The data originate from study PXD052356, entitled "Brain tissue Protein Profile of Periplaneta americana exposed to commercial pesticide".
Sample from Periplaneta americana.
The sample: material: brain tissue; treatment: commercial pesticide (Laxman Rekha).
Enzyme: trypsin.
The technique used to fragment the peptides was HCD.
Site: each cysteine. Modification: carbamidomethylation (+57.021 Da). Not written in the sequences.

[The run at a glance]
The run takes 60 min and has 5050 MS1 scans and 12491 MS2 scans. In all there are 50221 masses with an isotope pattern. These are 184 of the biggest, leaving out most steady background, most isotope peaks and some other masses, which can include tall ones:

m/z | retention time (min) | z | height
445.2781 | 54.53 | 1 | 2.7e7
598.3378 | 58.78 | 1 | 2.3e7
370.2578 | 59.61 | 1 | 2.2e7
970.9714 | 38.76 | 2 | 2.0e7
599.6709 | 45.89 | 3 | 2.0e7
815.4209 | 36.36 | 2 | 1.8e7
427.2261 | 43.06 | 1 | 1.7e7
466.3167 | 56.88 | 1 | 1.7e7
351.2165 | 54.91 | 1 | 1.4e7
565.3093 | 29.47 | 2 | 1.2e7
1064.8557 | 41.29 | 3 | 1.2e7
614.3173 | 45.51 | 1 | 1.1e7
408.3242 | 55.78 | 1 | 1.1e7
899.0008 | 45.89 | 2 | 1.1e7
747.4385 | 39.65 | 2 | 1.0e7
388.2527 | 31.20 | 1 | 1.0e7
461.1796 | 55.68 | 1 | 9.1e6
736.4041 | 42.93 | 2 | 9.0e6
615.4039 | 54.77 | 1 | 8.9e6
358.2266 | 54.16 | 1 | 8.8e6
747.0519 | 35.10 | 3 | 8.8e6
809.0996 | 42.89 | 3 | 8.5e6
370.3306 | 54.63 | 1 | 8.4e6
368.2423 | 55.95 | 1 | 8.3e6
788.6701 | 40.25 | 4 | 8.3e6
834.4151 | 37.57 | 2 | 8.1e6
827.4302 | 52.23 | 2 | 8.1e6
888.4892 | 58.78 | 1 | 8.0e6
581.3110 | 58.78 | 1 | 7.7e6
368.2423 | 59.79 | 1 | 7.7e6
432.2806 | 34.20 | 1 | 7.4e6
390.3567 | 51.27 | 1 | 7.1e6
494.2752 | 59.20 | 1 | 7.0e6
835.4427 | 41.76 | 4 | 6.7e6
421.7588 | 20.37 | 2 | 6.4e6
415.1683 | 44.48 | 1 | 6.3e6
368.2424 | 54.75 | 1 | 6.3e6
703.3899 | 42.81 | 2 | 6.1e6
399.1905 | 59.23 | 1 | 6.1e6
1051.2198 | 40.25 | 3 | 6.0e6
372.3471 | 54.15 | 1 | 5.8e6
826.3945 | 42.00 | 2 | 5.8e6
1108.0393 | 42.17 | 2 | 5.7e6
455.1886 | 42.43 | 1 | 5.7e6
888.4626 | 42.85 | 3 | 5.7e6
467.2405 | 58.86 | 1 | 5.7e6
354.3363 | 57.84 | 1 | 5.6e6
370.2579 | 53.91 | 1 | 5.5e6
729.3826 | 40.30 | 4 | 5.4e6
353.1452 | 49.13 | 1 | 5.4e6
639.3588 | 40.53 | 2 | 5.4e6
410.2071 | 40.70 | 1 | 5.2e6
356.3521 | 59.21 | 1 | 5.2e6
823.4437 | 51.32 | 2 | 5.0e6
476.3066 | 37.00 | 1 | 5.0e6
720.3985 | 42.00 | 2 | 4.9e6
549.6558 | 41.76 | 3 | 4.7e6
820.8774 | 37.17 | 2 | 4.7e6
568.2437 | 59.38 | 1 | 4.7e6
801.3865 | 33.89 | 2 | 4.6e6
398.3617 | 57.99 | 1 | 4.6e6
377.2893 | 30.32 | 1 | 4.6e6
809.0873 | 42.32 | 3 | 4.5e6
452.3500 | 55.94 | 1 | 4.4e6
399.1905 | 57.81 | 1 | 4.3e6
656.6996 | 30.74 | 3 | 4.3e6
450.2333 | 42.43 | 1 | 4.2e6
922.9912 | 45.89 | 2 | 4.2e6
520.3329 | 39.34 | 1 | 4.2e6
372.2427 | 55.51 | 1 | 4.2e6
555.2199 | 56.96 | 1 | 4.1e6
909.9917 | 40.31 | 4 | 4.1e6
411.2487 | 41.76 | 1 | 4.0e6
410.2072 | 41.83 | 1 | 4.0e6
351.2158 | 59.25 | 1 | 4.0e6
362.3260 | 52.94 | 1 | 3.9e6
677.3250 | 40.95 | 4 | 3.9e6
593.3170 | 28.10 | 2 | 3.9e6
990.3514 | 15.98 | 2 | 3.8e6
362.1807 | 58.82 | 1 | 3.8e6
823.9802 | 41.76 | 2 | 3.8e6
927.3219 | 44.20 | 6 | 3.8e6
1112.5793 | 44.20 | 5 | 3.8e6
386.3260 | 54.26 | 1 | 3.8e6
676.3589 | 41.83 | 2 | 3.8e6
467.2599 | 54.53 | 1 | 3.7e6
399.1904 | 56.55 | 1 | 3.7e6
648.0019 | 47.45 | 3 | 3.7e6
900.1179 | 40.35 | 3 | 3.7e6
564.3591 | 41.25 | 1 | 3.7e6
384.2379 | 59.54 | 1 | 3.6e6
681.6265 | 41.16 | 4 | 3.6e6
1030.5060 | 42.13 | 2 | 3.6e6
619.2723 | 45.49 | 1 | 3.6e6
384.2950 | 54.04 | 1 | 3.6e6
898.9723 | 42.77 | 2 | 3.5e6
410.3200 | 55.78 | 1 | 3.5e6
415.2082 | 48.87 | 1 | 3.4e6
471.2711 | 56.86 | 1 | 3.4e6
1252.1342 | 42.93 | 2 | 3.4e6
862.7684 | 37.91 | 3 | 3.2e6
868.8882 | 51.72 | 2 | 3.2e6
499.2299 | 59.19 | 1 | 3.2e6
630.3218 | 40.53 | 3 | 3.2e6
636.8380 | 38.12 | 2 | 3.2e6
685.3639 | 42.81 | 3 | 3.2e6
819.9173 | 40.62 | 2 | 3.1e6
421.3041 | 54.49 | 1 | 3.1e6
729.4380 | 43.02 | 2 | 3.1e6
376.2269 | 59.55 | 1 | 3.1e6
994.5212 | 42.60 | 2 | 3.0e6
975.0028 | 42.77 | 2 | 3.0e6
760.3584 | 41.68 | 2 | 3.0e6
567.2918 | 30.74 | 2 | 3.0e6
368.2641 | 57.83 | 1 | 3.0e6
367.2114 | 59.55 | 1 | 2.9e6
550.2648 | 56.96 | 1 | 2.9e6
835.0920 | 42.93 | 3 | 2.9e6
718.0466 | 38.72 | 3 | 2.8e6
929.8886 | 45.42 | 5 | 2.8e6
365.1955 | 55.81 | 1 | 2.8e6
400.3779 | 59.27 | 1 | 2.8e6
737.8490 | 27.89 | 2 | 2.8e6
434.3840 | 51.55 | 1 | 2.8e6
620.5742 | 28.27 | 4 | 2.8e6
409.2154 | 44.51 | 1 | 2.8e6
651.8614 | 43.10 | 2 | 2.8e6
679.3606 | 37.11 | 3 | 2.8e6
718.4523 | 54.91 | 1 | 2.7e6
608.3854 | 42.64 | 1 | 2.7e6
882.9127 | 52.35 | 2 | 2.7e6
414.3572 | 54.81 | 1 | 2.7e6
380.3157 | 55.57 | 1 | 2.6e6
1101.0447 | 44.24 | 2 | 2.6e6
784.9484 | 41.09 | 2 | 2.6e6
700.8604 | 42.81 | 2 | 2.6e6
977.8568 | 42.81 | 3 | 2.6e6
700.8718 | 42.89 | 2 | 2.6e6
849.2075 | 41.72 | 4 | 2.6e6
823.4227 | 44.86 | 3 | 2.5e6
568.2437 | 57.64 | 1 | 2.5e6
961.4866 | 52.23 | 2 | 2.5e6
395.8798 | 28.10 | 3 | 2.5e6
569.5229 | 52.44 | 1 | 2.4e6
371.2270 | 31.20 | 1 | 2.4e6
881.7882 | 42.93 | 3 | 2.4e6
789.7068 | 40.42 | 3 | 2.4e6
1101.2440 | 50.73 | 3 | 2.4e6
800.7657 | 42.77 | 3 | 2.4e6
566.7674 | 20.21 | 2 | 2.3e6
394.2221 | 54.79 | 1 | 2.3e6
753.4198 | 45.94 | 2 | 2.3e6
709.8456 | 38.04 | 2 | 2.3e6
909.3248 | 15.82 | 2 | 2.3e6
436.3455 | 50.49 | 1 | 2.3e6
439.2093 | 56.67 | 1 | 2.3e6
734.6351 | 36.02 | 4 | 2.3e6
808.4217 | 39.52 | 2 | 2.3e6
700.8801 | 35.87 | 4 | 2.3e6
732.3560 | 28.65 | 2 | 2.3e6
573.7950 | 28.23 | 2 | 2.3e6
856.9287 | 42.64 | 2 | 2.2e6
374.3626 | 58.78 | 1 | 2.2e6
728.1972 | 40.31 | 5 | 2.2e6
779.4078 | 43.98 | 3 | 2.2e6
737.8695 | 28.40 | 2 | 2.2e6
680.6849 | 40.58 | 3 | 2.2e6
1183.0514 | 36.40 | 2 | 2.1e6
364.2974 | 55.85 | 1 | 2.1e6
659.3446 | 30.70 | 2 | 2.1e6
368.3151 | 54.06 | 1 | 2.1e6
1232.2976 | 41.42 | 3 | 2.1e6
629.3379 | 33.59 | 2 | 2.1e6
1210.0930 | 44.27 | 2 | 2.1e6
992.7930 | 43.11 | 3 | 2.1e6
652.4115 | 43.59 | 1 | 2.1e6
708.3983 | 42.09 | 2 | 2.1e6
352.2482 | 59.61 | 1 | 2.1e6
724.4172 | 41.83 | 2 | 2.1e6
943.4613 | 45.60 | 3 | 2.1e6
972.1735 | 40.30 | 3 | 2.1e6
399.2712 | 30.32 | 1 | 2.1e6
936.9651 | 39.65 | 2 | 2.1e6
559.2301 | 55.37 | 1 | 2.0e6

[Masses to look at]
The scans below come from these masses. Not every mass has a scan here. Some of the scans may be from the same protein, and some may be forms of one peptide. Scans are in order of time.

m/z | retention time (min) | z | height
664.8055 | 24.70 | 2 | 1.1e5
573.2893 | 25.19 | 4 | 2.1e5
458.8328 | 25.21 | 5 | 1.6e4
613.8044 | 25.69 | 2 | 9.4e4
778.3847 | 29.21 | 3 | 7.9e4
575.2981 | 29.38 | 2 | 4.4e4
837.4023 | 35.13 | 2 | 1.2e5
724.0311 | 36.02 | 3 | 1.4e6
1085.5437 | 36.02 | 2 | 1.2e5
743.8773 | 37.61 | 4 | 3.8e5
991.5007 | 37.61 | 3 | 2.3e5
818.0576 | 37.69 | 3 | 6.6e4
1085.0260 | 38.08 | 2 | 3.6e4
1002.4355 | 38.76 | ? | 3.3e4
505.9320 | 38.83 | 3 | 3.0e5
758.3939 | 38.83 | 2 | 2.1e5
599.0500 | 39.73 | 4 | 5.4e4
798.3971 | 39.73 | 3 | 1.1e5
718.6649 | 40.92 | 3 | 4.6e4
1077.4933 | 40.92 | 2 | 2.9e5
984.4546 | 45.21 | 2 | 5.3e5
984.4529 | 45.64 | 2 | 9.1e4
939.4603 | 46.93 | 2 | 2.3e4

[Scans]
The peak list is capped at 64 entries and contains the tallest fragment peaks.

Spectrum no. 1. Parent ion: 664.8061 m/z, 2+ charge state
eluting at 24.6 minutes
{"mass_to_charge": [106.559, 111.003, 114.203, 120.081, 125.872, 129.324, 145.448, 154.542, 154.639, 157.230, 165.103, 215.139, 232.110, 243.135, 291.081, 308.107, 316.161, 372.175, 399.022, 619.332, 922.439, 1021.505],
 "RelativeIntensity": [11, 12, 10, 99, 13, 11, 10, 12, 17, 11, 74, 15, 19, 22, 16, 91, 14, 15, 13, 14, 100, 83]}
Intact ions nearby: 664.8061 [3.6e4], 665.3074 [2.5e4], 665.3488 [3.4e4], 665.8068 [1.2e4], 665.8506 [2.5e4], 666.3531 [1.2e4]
Fragment annotation: y5 (619.332), y8 (922.439), y9 (1021.505), b2 (308.107), int(EL-CO) (215.139), int(EL) (243.135), int(ELE) (372.175), F immonium (120.081)
Rank 1: FCVTSDTELEK
Posterior probability: 0.90

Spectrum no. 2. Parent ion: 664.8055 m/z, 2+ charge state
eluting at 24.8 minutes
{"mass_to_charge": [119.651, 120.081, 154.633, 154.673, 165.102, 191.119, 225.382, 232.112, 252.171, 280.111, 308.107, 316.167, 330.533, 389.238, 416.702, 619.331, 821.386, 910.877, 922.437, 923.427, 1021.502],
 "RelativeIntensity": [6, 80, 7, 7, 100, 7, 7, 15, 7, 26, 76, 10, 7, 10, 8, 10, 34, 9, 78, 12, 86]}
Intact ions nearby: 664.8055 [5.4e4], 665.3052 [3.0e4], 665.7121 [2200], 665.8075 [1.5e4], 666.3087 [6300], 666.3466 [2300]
Same precursor as scan 1 and at about the same time. The peaks in common include scan 1's b2, y5, y8 and y9.
Fragment annotation: y3 (389.238), y5 (619.331), y7 (821.386), y8 (922.437), y9 (1021.502), b2 (308.107), a2 (280.111), F immonium (120.081)
Rank 1: FCVTSDTELEK
Posterior probability: 0.99

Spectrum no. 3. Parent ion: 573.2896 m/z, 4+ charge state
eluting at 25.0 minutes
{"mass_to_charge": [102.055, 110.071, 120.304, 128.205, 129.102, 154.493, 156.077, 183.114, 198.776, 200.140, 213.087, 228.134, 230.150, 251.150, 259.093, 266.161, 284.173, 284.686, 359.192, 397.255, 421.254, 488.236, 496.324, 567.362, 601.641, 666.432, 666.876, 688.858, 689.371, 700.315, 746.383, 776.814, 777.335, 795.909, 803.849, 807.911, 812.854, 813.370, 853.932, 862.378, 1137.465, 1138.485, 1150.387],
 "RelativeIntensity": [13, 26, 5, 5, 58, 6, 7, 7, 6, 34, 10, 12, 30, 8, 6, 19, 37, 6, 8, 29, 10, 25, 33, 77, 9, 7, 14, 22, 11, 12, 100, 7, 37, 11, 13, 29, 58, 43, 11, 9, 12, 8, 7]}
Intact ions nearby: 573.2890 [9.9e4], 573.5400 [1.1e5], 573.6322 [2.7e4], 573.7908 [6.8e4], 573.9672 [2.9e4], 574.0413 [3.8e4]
Fragment annotation: y2 (284.173), y3 (397.255), y4 (496.324), y5 (567.362), y6 (666.432), y11²⁺ (666.876), y15³⁺ (601.641), b2 (230.150), b3 (359.192), b4 (488.236), b6 (700.315), b12²⁺ (777.335), b13²⁺ (812.854), y1-H2O (129.102), y2-H2O (266.161), b13-H2O²⁺ (803.849), int(PD) (213.087), int(IH) (251.150), int(EE) (259.093), int(AVIH) (421.254), E immonium (102.055), H immonium (110.071)
Rank 1: TKEEPDEEFRYEAVAVIHK
Posterior probability: 0.99

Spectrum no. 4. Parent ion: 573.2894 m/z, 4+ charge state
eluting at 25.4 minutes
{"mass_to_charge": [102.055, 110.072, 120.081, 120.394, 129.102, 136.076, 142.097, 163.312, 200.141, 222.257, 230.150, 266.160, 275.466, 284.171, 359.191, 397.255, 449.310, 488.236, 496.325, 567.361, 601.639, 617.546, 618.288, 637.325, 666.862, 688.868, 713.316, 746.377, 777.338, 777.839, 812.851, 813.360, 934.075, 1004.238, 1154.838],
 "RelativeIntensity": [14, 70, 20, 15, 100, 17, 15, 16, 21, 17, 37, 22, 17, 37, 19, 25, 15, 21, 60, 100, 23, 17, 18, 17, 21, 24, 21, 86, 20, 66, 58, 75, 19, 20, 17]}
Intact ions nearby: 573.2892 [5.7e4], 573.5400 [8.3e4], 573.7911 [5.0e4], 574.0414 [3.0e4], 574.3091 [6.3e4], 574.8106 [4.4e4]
The same precursor as scan 3 and at about the same time. Shared peaks include that scan's b4, b12²⁺, b13²⁺, y2, y3, y4, y5 and y15³⁺.
Fragment annotation: y2 (284.171), y3 (397.255), y4 (496.325), y5 (567.361), y15³⁺ (601.639), b2 (230.150), b3 (359.191), b4 (488.236), b12²⁺ (777.338), b13²⁺ (812.851), y1-H2O (129.102), y2-H2O (266.160), E immonium (102.055), H immonium (110.072), F immonium (120.081), Y immonium (136.076)
Rank 1: TKEEPDEEFRYEAVAVIHK
Posterior probability: 0.99

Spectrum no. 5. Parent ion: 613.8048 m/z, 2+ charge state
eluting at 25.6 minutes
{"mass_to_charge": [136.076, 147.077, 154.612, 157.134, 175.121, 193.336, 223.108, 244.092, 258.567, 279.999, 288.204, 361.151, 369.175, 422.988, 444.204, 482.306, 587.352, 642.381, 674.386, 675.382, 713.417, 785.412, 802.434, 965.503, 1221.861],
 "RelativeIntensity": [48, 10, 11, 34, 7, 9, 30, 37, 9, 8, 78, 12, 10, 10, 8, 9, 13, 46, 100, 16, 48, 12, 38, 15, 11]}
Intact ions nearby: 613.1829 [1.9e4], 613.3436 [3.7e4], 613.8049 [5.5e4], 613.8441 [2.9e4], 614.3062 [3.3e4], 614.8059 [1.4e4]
Fragment annotation: y1 (175.121), y2 (288.204), y5 (587.352), y6 (674.386), y7 (802.434), y8 (965.503), y7-NH3 (785.412), b3-H2O (244.092), a2 (147.077), Y immonium (136.076)
Rank 1: SSSYQSIADLR
Posterior probability: 0.99

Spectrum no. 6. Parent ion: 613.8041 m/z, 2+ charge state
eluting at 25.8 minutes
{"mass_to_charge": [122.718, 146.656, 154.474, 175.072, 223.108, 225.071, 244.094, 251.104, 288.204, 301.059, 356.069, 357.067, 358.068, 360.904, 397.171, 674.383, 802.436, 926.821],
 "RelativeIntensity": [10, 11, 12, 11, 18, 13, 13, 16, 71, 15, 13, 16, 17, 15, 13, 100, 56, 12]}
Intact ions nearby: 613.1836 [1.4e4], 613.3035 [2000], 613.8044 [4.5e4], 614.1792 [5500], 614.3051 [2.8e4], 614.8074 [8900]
Same precursor as scan 5 and at about the same time. The peaks in common include that scan's y2, y6 and y7.
Fragment annotation: y2 (288.204), y6 (674.383), y7 (802.436), b2 (175.072), b3-H2O (244.094), int(SY-CO) (223.108), int(SY) (251.104)
Rank 1: SSSYQSIADLR
Posterior probability: 0.90

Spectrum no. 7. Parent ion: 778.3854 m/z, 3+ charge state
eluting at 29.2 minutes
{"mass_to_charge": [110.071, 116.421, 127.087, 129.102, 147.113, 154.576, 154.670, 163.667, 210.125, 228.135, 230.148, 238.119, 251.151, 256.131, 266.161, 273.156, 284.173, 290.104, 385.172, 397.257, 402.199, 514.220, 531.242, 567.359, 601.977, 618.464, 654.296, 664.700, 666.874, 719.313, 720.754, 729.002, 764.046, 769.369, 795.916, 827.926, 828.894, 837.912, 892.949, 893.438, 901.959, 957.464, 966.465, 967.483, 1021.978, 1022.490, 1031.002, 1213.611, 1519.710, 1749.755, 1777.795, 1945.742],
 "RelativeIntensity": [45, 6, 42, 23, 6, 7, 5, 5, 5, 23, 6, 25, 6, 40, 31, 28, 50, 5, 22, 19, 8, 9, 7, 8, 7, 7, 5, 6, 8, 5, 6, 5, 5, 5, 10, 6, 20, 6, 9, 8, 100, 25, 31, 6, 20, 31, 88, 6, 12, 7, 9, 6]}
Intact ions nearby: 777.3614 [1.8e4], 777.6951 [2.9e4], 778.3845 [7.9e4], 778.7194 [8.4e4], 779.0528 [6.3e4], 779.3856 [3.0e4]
Relative to scan 3, the neutral mass is about 43.01 Da heavier. Recurring here: that scan's y2, y3, y5 and y11²⁺. Moved by the same mass: scan 3's b2 to 273.156, b3 to 402.199, b4 to 531.242.
Fragment annotation: y1 (147.113), y2 (284.173), y3 (397.257), y5 (567.359), y11²⁺ (666.874), y13²⁺ (795.916), y15²⁺ (901.959), y17²⁺ (1031.002), b2 (273.156), b3 (402.199), b4 (531.242), y1-H2O (129.102), y2-H2O (266.161), y15-H2O²⁺ (892.949), y15-NH3²⁺ (893.438), y17-NH3²⁺ (1022.490), b2-NH3 (256.131), b3-NH3 (385.172), b4-NH3 (514.220), b14-NH3 (1749.755), int(IH) (251.151), H immonium (110.071)
Rank 1: TK[Carbamyl]EEPDEEFRYEAVAVIHK
Posterior probability: 0.90

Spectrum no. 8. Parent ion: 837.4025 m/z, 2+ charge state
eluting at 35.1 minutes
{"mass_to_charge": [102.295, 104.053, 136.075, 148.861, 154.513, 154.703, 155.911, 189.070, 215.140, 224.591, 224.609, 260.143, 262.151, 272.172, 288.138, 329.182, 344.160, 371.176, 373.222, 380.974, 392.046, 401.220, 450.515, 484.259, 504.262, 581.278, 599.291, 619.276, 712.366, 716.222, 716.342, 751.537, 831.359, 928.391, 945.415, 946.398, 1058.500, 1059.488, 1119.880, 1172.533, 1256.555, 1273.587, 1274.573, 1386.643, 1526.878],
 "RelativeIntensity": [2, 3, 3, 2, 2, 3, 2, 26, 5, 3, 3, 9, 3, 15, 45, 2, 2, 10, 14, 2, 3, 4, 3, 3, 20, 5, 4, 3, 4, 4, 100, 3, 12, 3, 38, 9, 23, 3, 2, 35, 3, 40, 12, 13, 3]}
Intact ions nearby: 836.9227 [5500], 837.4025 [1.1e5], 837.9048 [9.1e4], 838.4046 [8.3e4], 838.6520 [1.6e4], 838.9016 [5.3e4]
Fragment annotation: y2 (272.172), y3 (373.222), y4 (504.262), y5 (619.276), y6 (716.342), y7 (831.359), y8 (945.415), y9 (1058.500), y10 (1172.533), y11 (1273.587), y12 (1386.643), b2 (189.070), b3 (288.138), b4 (401.220), y8-NH3 (928.391), y11-NH3 (1256.555), b5-H2O (484.259), b6-NH3 (599.291), b7-NH3 (712.366), a3 (260.143), int(LT) (215.140), int(LTN) (329.182), M immonium (104.053)
Rank 1: MGVLTNLNDPDMTPR
Posterior probability: 0.99

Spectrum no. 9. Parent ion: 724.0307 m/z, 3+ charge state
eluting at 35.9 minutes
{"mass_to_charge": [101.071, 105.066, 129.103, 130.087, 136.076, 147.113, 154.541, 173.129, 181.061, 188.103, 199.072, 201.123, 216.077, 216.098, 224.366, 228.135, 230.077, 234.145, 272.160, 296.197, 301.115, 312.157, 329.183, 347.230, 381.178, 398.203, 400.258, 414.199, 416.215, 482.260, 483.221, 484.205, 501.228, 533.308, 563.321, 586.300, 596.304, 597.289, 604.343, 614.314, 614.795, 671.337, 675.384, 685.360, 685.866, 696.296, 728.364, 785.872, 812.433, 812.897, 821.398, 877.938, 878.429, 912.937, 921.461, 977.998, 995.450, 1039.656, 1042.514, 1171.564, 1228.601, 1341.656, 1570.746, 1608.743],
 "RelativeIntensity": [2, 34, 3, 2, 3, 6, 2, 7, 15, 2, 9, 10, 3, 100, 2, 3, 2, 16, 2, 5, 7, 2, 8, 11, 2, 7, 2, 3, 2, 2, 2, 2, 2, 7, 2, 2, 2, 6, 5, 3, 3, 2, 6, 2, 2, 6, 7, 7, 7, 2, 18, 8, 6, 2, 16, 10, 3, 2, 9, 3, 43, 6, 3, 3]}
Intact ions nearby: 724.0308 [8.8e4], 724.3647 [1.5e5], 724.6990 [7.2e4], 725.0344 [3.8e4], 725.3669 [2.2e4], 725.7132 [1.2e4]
Fragment annotation: y1 (147.113), y2 (234.145), y3 (347.230), y4 (533.308), y5 (604.343), y6 (675.384), y7 (812.433), y9 (1042.514), y10 (1171.564), y10²⁺ (586.300), y11 (1228.601), y11²⁺ (614.795), y12 (1341.656), y12²⁺ (671.337), y13²⁺ (728.364), y14 (1570.746), y14²⁺ (785.872), y15²⁺ (821.398), y16²⁺ (877.938), y17²⁺ (921.461), y18²⁺ (977.998), b2 (216.098), b3 (329.183), b4 (416.215), y1-H2O (129.103), y1-NH3 (130.087), y15-NH3²⁺ (812.897), y17-NH3²⁺ (912.937), b2-NH3 (199.072), b3-NH3 (312.157), b4-H2O (398.203), a2 (188.103), int(IS-CO) (173.129), int(IS) (201.123), int(NI) (228.135), int(DN) (230.077), int(SLA) (272.160), int(ADN) (301.115), int(LADN) (414.199), Q immonium (101.071)
Rank 1: SQISLADNIGETEHAAWLSK
Posterior probability: 0.99

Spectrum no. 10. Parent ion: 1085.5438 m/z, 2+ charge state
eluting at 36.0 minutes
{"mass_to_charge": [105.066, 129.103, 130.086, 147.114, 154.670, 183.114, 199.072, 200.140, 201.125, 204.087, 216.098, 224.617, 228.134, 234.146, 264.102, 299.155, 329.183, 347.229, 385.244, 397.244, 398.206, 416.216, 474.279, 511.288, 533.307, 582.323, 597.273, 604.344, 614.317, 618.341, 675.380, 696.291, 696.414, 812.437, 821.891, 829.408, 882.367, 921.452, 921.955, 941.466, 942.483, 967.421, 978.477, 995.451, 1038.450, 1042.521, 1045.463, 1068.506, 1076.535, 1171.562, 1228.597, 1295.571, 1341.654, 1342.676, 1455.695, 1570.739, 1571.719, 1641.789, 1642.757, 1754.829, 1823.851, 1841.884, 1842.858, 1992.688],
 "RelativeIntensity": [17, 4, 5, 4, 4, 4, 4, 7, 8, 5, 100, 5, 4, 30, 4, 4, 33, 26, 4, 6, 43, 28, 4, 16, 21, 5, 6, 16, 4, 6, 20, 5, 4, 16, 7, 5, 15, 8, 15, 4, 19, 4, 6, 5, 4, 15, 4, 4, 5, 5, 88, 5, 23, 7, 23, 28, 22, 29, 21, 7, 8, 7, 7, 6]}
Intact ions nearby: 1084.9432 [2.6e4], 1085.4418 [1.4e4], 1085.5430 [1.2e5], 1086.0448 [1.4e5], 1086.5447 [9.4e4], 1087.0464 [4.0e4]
Same neutral mass as scan 9, in a different charge state and at about the same time. Recurring here: that scan's y6, y7, y9, y10, y11, y12, y14 and y17²⁺.
Fragment annotation: y1 (147.114), y2 (234.146), y3 (347.229), y4 (533.307), y5 (604.344), y6 (675.380), y7 (812.437), y8 (941.466), y9 (1042.521), y10 (1171.562), y11 (1228.597), y12 (1341.654), y13 (1455.695), y14 (1570.739), y15 (1641.789), y17 (1841.884), y17²⁺ (921.452), b2 (216.098), b3 (329.183), b4 (416.216), b8 (829.408), b9 (942.483), b17 (1823.851), y1-H2O (129.103), y1-NH3 (130.086), b2-NH3 (199.072), b4-H2O (398.206), b5-H2O (511.288), b6-H2O (582.323), p-H2O²⁺ (1076.535), int(IS-H2O) (183.114), int(NI-CO) (200.140), int(IS) (201.125), int(NI) (228.134), int(ISLA) (385.244), y17²⁺+i (921.955)
Rank 1: SQISLADNIGETEHAAWLSK
Posterior probability: 0.99

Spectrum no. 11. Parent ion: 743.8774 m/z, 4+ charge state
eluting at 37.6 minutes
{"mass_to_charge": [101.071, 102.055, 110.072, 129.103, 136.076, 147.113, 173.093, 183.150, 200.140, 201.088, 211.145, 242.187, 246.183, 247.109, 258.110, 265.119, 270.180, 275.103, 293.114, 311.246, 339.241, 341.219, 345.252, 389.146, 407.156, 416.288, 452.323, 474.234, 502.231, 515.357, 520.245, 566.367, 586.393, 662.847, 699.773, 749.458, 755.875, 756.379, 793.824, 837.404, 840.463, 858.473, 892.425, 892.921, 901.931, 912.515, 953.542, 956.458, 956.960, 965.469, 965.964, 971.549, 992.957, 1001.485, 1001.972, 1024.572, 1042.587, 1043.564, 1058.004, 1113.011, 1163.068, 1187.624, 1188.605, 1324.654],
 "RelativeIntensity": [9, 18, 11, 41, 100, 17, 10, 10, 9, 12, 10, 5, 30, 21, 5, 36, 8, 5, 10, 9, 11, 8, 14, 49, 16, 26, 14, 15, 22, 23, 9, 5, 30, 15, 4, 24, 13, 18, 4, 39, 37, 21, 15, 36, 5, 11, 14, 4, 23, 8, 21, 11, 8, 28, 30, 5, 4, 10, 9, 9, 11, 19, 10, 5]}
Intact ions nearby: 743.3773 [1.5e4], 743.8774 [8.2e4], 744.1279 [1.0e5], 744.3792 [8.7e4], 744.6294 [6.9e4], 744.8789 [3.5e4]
Fragment annotation: y1 (147.113), y2 (246.183), y3 (345.252), y4 (416.288), y5 (515.357), y6 (586.393), y7 (749.458), y8 (912.515), y9 (1043.564), y11 (1187.624), y12 (1324.654), y12²⁺ (662.847), y14²⁺ (755.875), y15²⁺ (837.404), y17²⁺ (965.964), y18²⁺ (1001.485), y19²⁺ (1058.004), y21²⁺ (1163.068), b2 (293.114), b3 (407.156), b4 (520.245), b7 (858.473), b8 (971.549), b9 (1042.587), b17²⁺ (965.469), y1-H2O (129.103), y16-H2O²⁺ (892.425), y16-NH3²⁺ (892.921), y18-NH3²⁺ (992.957), b2-H2O (275.103), b3-H2O (389.146), b4-H2O (502.231), b7-H2O (840.463), b8-H2O (953.542), b9-H2O (1024.572), b17-H2O²⁺ (956.458), b17-NH3²⁺ (956.960), a1 (102.055), a2 (265.119), int(AE-CO) (173.093), int(PI-CO) (183.150), int(AE) (201.088), int(PI) (211.145), int(LK) (242.187), int(EQ) (258.110), int(VAV) (270.180), int(LKP) (339.241), int(AVAV) (341.219), int(LKPI) (452.323), Q immonium (101.071), H immonium (110.072), Y immonium (136.076), y14²⁺+i (756.379)
Rank 1: EYNLKPIIAEQYGEHGSMYYAVAVVK
Posterior probability: 0.99

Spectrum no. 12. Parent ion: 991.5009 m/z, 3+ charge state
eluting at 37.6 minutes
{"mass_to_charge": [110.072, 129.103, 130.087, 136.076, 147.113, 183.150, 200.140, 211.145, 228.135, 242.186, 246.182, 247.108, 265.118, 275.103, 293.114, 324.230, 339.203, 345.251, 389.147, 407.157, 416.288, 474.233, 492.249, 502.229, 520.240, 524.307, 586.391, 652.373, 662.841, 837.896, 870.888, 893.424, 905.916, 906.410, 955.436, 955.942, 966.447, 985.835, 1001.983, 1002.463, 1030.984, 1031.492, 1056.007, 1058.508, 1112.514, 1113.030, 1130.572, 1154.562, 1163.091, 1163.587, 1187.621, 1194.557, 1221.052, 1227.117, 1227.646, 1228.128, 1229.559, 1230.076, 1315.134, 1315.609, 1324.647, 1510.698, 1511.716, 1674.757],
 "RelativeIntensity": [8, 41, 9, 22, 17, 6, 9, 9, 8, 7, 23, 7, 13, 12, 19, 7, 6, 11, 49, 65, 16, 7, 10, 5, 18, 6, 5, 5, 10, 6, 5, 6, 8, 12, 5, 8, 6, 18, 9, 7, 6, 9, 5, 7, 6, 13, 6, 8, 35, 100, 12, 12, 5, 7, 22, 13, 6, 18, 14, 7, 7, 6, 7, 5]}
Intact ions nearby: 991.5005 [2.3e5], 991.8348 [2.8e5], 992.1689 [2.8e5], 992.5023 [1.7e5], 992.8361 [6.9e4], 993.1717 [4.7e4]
The same neutral mass as scan 11, in a different charge state and at about the same time. Recurring here: that scan's y2, y3, y4, y6, y11, y12, y12²⁺ and y21²⁺.
Fragment annotation: y1 (147.113), y2 (246.182), y3 (345.251), y4 (416.288), y6 (586.391), y10 (1130.572), y11 (1187.621), y12 (1324.647), y12²⁺ (662.841), y21²⁺ (1163.091), y22²⁺ (1227.117), b2 (293.114), b3 (407.157), b4 (520.240), b18²⁺ (1030.984), b19²⁺ (1112.514), b21²⁺ (1229.559), y1-H2O (129.103), y1-NH3 (130.087), y21-NH3²⁺ (1154.562), b2-H2O (275.103), b3-H2O (389.147), b4-H2O (502.229), b21-NH3²⁺ (1221.052), a2 (265.118), a4 (492.249), p-NH3³⁺ (985.835), int(PI-CO) (183.150), int(NL-CO) (200.140), int(PI) (211.145), int(NL) (228.135), int(LK) (242.186), int(PII) (324.230), int(PIIAE) (524.307), int(PIIAEQ) (652.373), H immonium (110.072), Y immonium (136.076), b18²⁺+i (1031.492)
Rank 1: EYNLKPIIAEQYGEHGSMYYAVAVVK
Posterior probability: 0.99

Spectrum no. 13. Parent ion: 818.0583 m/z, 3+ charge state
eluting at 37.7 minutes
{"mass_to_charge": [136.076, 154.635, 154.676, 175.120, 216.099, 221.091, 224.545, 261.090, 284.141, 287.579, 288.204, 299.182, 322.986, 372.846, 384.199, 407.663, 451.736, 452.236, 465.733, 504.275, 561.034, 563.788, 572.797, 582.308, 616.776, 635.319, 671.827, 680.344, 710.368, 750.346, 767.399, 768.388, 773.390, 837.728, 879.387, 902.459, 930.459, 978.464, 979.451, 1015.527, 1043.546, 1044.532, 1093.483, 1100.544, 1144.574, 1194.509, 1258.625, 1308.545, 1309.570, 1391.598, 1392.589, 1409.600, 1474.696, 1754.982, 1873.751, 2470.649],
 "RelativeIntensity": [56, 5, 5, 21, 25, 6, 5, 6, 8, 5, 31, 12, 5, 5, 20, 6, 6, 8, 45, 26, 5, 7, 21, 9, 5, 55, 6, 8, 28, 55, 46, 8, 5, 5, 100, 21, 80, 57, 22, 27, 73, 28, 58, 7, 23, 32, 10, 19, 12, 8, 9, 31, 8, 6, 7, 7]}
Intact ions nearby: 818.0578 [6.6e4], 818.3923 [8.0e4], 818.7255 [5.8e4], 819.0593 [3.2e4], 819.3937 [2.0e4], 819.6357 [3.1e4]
Fragment annotation: y1 (175.120), y2 (288.204), y4 (504.275), y5 (635.319), y6 (750.346), y7 (879.387), y8 (978.464), y9 (1093.483), y10 (1194.509), y12 (1409.600), b3 (299.182), b5 (582.308), b6 (710.368), b7 (767.399), b7²⁺ (384.199), b8 (930.459), b8²⁺ (465.733), b9 (1043.546), b10 (1144.574), b10²⁺ (572.797), b11 (1258.625), b12²⁺ (680.344), b13 (1474.696), y12-H2O (1391.598), y12-NH3 (1392.589), b10-H2O²⁺ (563.788), b12-NH3²⁺ (671.827), a8 (902.459), int(TN) (216.099), int(GY) (221.091), int(PW) (284.141), Y immonium (136.076)
Rank 1: AARPWQGYITNTDVEDMSELR
Posterior probability: 0.99

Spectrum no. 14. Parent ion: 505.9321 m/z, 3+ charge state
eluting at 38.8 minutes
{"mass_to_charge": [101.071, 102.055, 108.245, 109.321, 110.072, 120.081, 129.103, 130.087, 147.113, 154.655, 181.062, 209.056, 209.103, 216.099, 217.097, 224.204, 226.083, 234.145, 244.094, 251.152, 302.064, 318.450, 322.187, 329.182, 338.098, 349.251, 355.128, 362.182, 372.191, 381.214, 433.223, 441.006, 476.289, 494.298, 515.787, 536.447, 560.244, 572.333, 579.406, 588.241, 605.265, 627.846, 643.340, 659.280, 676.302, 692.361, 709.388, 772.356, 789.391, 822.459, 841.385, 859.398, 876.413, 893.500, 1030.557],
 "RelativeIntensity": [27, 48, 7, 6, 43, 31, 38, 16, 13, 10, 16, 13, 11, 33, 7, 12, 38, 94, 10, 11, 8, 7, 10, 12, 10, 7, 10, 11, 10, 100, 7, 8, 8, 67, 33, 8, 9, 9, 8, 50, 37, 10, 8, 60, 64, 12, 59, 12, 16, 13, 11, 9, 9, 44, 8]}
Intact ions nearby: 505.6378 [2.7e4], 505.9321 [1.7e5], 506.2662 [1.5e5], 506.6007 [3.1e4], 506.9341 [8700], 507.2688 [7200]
Fragment annotation: y1 (147.113), y2 (234.145), y3 (381.214), y4 (494.298), y6 (709.388), y8 (893.500), y9 (1030.557), y9²⁺ (515.787), y10²⁺ (572.333), b2 (244.094), y1-H2O (129.103), y1-NH3 (130.087), y4-H2O (476.289), y6-NH3 (692.361), y11-H2O²⁺ (627.846), b2-H2O (226.083), b3-H2O (355.128), b5-H2O (605.265), b6-H2O (676.302), b7-H2O (789.391), b8-H2O (876.413), a1 (102.055), a2 (216.099), int(HA) (209.103), int(LH) (251.152), int(LHA) (322.187), int(LSQ) (329.182), Q immonium (101.071), H immonium (110.072), F immonium (120.081)
Rank 1: ENELHALSQLFSK
Posterior probability: 0.99

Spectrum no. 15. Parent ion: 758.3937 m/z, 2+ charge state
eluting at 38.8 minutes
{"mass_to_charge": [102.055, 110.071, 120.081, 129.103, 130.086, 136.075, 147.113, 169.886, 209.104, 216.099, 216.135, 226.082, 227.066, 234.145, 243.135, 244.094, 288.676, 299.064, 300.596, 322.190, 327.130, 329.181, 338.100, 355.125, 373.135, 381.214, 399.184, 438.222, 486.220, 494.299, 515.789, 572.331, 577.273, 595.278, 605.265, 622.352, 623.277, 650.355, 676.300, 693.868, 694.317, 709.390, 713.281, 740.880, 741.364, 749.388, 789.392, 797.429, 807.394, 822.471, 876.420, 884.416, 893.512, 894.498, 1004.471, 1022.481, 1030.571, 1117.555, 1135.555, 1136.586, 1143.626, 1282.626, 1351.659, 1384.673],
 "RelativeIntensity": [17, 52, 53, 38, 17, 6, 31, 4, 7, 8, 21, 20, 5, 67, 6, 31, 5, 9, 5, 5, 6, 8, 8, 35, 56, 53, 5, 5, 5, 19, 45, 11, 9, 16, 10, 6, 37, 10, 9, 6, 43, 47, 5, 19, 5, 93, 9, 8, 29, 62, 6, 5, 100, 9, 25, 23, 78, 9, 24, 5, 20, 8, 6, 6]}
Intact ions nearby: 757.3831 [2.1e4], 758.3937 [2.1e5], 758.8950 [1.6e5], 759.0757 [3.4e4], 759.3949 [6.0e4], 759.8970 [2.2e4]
Same neutral mass as scan 14, at another charge and at about the same time. The peaks in common include scan 14's y2, y3, y4, y6, y8, y9, y9²⁺ and y10²⁺.
Fragment annotation: y1 (147.113), y2 (234.145), y3 (381.214), y4 (494.299), y5 (622.352), y6 (709.390), y7 (822.471), y8 (893.512), y9 (1030.571), y9²⁺ (515.789), y10²⁺ (572.331), y12²⁺ (693.868), b2 (244.094), b3 (373.135), b4 (486.220), b5 (623.277), b6 (694.317), b7 (807.394), b9 (1022.481), y1-H2O (129.103), y1-NH3 (130.086), y2-H2O (216.135), b2-H2O (226.082), b2-NH3 (227.066), b3-H2O (355.125), b5-H2O (605.265), b6-H2O (676.300), b7-H2O (789.392), b8-H2O (876.420), b9-H2O (1004.471), b10-H2O (1117.555), b12-H2O (1351.659), a1 (102.055), a2 (216.099), p-H2O²⁺ (749.388), int(HA) (209.104), int(EL) (243.135), int(LHA) (322.190), int(LSQ) (329.181), H immonium (110.071), F immonium (120.081)
Rank 1: ENELHALSQLFSK
Posterior probability: 0.99

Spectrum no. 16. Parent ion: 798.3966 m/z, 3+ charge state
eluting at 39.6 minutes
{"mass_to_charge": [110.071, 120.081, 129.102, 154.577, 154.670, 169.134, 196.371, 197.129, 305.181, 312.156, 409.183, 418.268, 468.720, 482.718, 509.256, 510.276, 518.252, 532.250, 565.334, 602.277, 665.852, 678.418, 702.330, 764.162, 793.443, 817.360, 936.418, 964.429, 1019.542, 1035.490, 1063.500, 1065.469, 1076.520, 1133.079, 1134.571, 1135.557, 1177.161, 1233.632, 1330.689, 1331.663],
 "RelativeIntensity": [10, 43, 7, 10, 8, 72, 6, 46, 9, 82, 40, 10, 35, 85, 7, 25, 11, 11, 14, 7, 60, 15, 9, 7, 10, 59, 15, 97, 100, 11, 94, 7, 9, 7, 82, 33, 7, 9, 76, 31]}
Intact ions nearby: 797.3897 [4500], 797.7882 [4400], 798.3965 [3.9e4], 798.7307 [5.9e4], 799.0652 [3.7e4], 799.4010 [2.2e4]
Fragment annotation: y3 (305.181), y4 (418.268), y5 (565.334), y6 (678.418), y7 (793.443), y9 (1019.542), y9²⁺ (510.276), y10 (1134.571), y11 (1233.632), y12 (1330.689), y12²⁺ (665.852), y19²⁺ (1076.520), b6 (702.330), b7 (817.360), b7²⁺ (409.183), b8 (964.429), b8²⁺ (482.718), b9 (1063.500), b9²⁺ (532.250), y1-H2O (129.102), int(VP-CO) (169.134), int(VP) (197.129), int(PVD) (312.156), H immonium (110.071), F immonium (120.081)
Rank 1: IQHHDADFVPVDPEDIFLASK
Posterior probability: 0.99

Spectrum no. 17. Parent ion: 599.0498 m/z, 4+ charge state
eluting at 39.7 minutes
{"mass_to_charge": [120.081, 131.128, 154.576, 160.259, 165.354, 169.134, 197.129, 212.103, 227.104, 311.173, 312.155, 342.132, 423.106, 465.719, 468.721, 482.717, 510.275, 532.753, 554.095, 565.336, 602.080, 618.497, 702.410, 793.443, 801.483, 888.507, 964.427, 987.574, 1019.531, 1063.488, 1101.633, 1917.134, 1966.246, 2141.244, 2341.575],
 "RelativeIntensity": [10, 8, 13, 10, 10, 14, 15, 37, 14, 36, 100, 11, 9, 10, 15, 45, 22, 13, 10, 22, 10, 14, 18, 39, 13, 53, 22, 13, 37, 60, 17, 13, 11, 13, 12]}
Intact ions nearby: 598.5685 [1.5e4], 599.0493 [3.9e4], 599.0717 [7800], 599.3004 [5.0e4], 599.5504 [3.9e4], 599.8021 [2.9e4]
The same neutral mass as scan 16, in a different charge state and at about the same time. Recurring here: scan 16's b8, b8²⁺, b9, y5, y7, y9 and y9²⁺.
Fragment annotation: y5 (565.336), y7 (793.443), y9 (1019.531), y9²⁺ (510.275), b8 (964.427), b8²⁺ (482.717), b9 (1063.488), int(PVD) (312.155), int(DPE) (342.132), F immonium (120.081)
Rank 1: IQHHDADFVPVDPEDIFLASK
Posterior probability: 0.90

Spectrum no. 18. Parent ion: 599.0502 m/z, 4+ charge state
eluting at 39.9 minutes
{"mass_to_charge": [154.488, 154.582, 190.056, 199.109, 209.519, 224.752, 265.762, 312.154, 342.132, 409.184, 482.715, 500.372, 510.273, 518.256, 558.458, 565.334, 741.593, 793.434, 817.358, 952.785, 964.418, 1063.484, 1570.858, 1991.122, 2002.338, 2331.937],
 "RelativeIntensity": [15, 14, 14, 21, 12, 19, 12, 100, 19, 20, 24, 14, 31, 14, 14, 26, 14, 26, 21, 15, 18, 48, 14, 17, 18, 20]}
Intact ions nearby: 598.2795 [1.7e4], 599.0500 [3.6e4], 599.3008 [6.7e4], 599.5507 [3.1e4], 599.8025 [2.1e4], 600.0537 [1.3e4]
The same precursor as scan 17 and at about the same time. Shared peaks include scan 17's b8, b8²⁺, b9, y5, y7 and y9²⁺.
Fragment annotation: y5 (565.334), y7 (793.434), y9²⁺ (510.273), b7 (817.358), b7²⁺ (409.184), b8 (964.418), b8²⁺ (482.715), b9 (1063.484), int(PVD) (312.154)
Rank 1: IQHHDADFVPVDPEDIFLASK
Posterior probability: 0.90

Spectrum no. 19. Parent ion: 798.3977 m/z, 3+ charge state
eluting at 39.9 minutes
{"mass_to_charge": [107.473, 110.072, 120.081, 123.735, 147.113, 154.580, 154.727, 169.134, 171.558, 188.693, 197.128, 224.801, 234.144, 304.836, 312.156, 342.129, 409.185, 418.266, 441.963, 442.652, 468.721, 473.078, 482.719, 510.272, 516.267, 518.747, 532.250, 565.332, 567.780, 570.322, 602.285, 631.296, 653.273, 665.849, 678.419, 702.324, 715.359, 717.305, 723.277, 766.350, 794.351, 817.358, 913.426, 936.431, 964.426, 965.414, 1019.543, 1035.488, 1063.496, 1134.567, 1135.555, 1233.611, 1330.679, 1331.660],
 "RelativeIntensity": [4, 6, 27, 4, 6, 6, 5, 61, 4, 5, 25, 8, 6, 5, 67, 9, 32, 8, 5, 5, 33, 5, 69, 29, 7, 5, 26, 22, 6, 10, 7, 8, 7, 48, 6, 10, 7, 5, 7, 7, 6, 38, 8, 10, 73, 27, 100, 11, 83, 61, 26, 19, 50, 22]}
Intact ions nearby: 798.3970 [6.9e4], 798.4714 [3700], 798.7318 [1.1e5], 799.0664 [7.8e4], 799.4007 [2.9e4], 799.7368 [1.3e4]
The same neutral mass as scan 18, in a different charge state and at about the same time. The peaks in common include scan 18's b7, b7²⁺, b8, b8²⁺, b9, y5 and y9²⁺.
Fragment annotation: y1 (147.113), y2 (234.144), y4 (418.266), y5 (565.332), y6 (678.419), y9 (1019.543), y9²⁺ (510.272), y10 (1134.567), y10²⁺ (567.780), y12 (1330.679), y12²⁺ (665.849), b4 (516.267), b5 (631.296), b6 (702.324), b7 (817.358), b7²⁺ (409.185), b8 (964.426), b8²⁺ (482.719), b9 (1063.496), b9²⁺ (532.250), a8 (936.431), int(VP-CO) (169.134), int(VP) (197.128), int(PVD) (312.156), int(DPE) (342.129), int(PEDIF) (602.285), int(PVDPED) (653.273), H immonium (110.072), F immonium (120.081)
Rank 1: IQHHDADFVPVDPEDIFLASK
Posterior probability: 0.99

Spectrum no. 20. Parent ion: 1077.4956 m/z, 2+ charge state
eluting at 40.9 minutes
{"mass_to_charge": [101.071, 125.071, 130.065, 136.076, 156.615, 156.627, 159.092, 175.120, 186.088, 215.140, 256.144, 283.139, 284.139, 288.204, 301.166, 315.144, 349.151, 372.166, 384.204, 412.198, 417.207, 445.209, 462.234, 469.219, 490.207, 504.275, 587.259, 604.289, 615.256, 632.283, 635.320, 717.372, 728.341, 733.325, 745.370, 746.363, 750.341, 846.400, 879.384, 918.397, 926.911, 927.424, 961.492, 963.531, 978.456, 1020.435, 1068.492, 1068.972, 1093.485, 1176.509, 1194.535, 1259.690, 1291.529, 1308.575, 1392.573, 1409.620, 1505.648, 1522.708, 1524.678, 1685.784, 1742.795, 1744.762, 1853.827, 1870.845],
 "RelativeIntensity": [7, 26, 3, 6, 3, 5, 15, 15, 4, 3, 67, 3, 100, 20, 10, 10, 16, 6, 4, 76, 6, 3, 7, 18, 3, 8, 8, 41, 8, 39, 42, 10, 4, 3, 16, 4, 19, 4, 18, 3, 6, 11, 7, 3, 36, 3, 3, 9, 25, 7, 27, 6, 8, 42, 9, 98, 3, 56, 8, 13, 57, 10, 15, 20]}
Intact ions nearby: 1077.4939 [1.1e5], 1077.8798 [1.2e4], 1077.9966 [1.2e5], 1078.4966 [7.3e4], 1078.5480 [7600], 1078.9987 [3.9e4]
Relative to scan 13, this peptide measures about 298.18 Da lighter. The peaks in common include that scan's y4, y5, y6, y7, y8, y9, y10 and y12. Moved by the same mass: scan 13's b5 to 284.139 (b2 here), b6 to 412.198 (b3 here), b7 to 469.219 (b4 here), b8 to 632.283 (b5 here), b9 to 745.370 (b6 here).
Fragment annotation: y1 (175.120), y2 (288.204), y4 (504.275), y5 (635.320), y6 (750.341), y7 (879.384), y8 (978.456), y9 (1093.485), y10 (1194.535), y11 (1308.575), y12 (1409.620), y13 (1522.708), y14 (1685.784), y15 (1742.795), y16 (1870.845), b2 (284.139), b3 (412.198), b4 (469.219), b5 (632.283), b6 (745.370), y6-NH3 (733.325), y16-NH3 (1853.827), y16-H2O²⁺ (926.911), y16-NH3²⁺ (927.424), b5-NH3 (615.256), b6-NH3 (728.341), a2 (256.144), a3 (384.204), a5 (604.289), a6 (717.372), p-H2O²⁺ (1068.492), p-NH3²⁺ (1068.972), int(QG) (186.088), int(IT) (215.140), int(WQ) (315.144), int(QGY) (349.151), int(WQG) (372.166), int(QGYI) (462.234), Q immonium (101.071), Y immonium (136.076), W immonium (159.092)
Rank 1: PWQGYITNTDVEDMSELR
Posterior probability: 0.99

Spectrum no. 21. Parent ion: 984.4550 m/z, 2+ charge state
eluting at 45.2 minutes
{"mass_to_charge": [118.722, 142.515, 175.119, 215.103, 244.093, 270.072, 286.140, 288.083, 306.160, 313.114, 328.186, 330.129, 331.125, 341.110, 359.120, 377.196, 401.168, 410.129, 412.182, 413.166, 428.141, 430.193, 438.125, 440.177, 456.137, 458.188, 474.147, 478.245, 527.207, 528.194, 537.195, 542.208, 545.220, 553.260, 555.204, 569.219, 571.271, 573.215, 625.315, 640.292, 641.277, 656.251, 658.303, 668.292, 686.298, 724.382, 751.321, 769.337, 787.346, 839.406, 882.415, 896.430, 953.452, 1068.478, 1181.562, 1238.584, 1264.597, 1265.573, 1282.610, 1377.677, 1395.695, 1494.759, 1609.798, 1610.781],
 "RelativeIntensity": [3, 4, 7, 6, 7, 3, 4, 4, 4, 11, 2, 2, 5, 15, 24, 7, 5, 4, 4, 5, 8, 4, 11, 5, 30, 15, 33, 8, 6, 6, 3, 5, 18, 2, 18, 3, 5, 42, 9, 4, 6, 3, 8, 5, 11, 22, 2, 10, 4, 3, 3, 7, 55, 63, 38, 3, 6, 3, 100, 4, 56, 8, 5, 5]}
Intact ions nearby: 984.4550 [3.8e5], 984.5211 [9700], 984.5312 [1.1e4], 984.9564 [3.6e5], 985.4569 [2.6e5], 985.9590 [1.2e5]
Fragment annotation: y1 (175.119), y2 (306.160), y3 (377.196), y4 (478.245), y5 (625.315), y6 (724.382), y7 (839.406), y8 (896.430), y9 (953.452), y10 (1068.478), y11 (1181.562), y12 (1282.610), y13 (1395.695), y14 (1494.759), y15 (1609.798), b3 (288.083), b4 (359.120), b5 (474.147), b6 (573.215), b7 (686.298), b8 (787.346), y12-H2O (1264.597), y12-NH3 (1265.573), y13-H2O (1377.677), b3-H2O (270.072), b4-H2O (341.110), b5-H2O (456.137), b6-H2O (555.204), b7-H2O (668.292), b8-H2O (769.337), b9-H2O (882.415), a4 (331.125), a6 (545.220), a7 (658.303), int(DV) (215.103), int(N[Deamidated]GA) (244.093), int(ADV) (286.140), int(DVI) (328.186)
Rank 1: DN[Deamidated]GADVITLDGGDVFTAMR
Posterior probability: 0.98

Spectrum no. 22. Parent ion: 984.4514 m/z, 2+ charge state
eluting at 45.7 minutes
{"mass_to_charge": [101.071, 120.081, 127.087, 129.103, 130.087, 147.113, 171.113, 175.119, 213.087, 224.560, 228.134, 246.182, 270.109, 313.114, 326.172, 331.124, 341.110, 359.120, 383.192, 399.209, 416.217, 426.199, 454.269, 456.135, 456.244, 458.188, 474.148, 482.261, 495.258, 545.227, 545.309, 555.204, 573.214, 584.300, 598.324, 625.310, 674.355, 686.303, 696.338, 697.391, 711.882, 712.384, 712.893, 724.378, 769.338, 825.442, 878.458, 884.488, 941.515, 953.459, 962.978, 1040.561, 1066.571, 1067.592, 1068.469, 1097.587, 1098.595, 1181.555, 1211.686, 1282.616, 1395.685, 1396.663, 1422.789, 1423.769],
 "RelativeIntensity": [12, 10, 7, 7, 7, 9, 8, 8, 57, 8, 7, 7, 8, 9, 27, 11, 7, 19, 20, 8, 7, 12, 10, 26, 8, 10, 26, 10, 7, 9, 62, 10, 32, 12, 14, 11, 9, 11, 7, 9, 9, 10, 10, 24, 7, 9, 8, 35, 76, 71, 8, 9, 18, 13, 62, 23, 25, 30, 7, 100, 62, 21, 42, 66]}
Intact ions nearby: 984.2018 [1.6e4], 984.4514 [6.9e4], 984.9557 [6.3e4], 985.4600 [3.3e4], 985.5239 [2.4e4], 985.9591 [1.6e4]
Same precursor as scan 21 and at about the same time. Recurring here: that scan's y1, y5, y6, y9, y10, y11, y12 and y13.
Fragment annotation: y1 (175.119), y5 (625.310), y6 (724.378), y9 (953.459), y10 (1068.469), y11 (1181.555), y12 (1282.616), y13 (1395.685), b4 (359.120), b5 (474.148), b6 (573.214), b7 (686.303), b4-H2O (341.110), b5-H2O (456.135), b6-H2O (555.204), b8-H2O (769.338), a4 (331.124), F immonium (120.081)
Rank 1: DN[Deamidated]GADVITLDGGDVFTAMR
Posterior probability: 0.95

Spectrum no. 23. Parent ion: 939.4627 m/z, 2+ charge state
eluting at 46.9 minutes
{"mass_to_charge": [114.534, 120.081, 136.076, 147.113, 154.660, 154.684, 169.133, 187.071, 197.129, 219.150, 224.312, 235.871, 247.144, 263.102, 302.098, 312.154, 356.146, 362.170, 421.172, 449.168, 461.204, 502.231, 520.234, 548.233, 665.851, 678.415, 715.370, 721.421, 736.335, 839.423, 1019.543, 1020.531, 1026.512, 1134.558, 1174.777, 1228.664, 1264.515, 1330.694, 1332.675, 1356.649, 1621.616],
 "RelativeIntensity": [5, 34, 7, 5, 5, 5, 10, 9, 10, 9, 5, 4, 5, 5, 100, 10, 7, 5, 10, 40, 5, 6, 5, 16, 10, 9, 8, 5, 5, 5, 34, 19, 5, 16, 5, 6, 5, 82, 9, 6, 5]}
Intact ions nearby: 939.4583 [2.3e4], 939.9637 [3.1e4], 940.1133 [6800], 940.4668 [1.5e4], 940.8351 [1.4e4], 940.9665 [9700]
Against scan 16, the neutral mass is about 515.26 Da lighter. The peaks in common include that scan's y6, y9, y10, y12 and y12²⁺. Shifted by that mass: scan 16's b6 to 187.071 (b2 here), b7 to 302.098 (b3 here), b8 to 449.168 (b4 here), b9 to 548.233 (b5 here).
Fragment annotation: y1 (147.113), y6 (678.415), y9 (1019.543), y10 (1134.558), y12 (1330.694), y12²⁺ (665.851), y13²⁺ (715.370), b2 (187.071), b3 (302.098), b4 (449.168), b5 (548.233), a4 (421.172), int(VP-CO) (169.133), int(VP) (197.129), int(FV-CO) (219.150), int(FV) (247.144), int(DF) (263.102), int(PVD) (312.154), int(DFV) (362.170), F immonium (120.081)
Rank 1: DADFVPVDPEDIFLASK
Posterior probability: 0.99

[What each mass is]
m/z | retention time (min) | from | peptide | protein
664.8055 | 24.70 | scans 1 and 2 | FCVTSDTELEK | Transferrin (H2F490)
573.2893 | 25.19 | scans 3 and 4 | TKEEPDEEFRYEAVAVIHK | Transferrin (H2F490)
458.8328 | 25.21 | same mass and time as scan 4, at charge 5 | TKEEPDEEFRYEAVAVIHK | Transferrin (H2F490)
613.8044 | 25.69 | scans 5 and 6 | SSSYQSIADLR | Transferrin (H2F490)
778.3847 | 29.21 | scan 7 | TK[Carbamyl]EEPDEEFRYEAVAVIHK | Transferrin (H2F490)
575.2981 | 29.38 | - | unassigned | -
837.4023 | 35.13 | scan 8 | MGVLTNLNDPDMTPR | Transferrin (H2F490)
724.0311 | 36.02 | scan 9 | SQISLADNIGETEHAAWLSK | Transferrin (H2F490)
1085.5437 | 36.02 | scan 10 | SQISLADNIGETEHAAWLSK | Transferrin (H2F490)
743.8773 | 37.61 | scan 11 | EYNLKPIIAEQYGEHGSMYYAVAVVK | Transferrin (H2F490)
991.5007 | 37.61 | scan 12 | EYNLKPIIAEQYGEHGSMYYAVAVVK | Transferrin (H2F490)
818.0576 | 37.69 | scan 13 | AARPWQGYITNTDVEDMSELR | Transferrin (H2F490)
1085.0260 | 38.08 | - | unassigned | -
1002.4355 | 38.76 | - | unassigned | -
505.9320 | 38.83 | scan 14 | ENELHALSQLFSK | Transferrin (H2F490)
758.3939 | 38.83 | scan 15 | ENELHALSQLFSK | Transferrin (H2F490)
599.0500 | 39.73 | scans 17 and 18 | IQHHDADFVPVDPEDIFLASK | Transferrin (H2F490)
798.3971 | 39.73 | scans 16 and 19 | IQHHDADFVPVDPEDIFLASK | Transferrin (H2F490)
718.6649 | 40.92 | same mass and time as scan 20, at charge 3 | PWQGYITNTDVEDMSELR | Transferrin (H2F490)
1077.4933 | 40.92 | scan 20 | PWQGYITNTDVEDMSELR | Transferrin (H2F490)
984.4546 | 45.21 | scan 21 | DN[Deamidated]GADVITLDGGDVFTAMR | Transferrin (H2F490)
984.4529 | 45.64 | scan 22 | DN[Deamidated]GADVITLDGGDVFTAMR | Transferrin (H2F490)
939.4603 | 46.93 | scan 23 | DADFVPVDPEDIFLASK | Transferrin (H2F490)

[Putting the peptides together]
- Scans 1, 2, 3, 4, 5, 6, 7, 8, 9, 10, 11, 12, 13, 14, 15, 16, 17, 18, 19, 20, 21, 22 and 23: 12 peptides of Transferrin (H2F490). These scans cover residues 64-84, 98-116, 152-179, 287-327, 372-382, 416-460 and 462-472 of its 714 residues.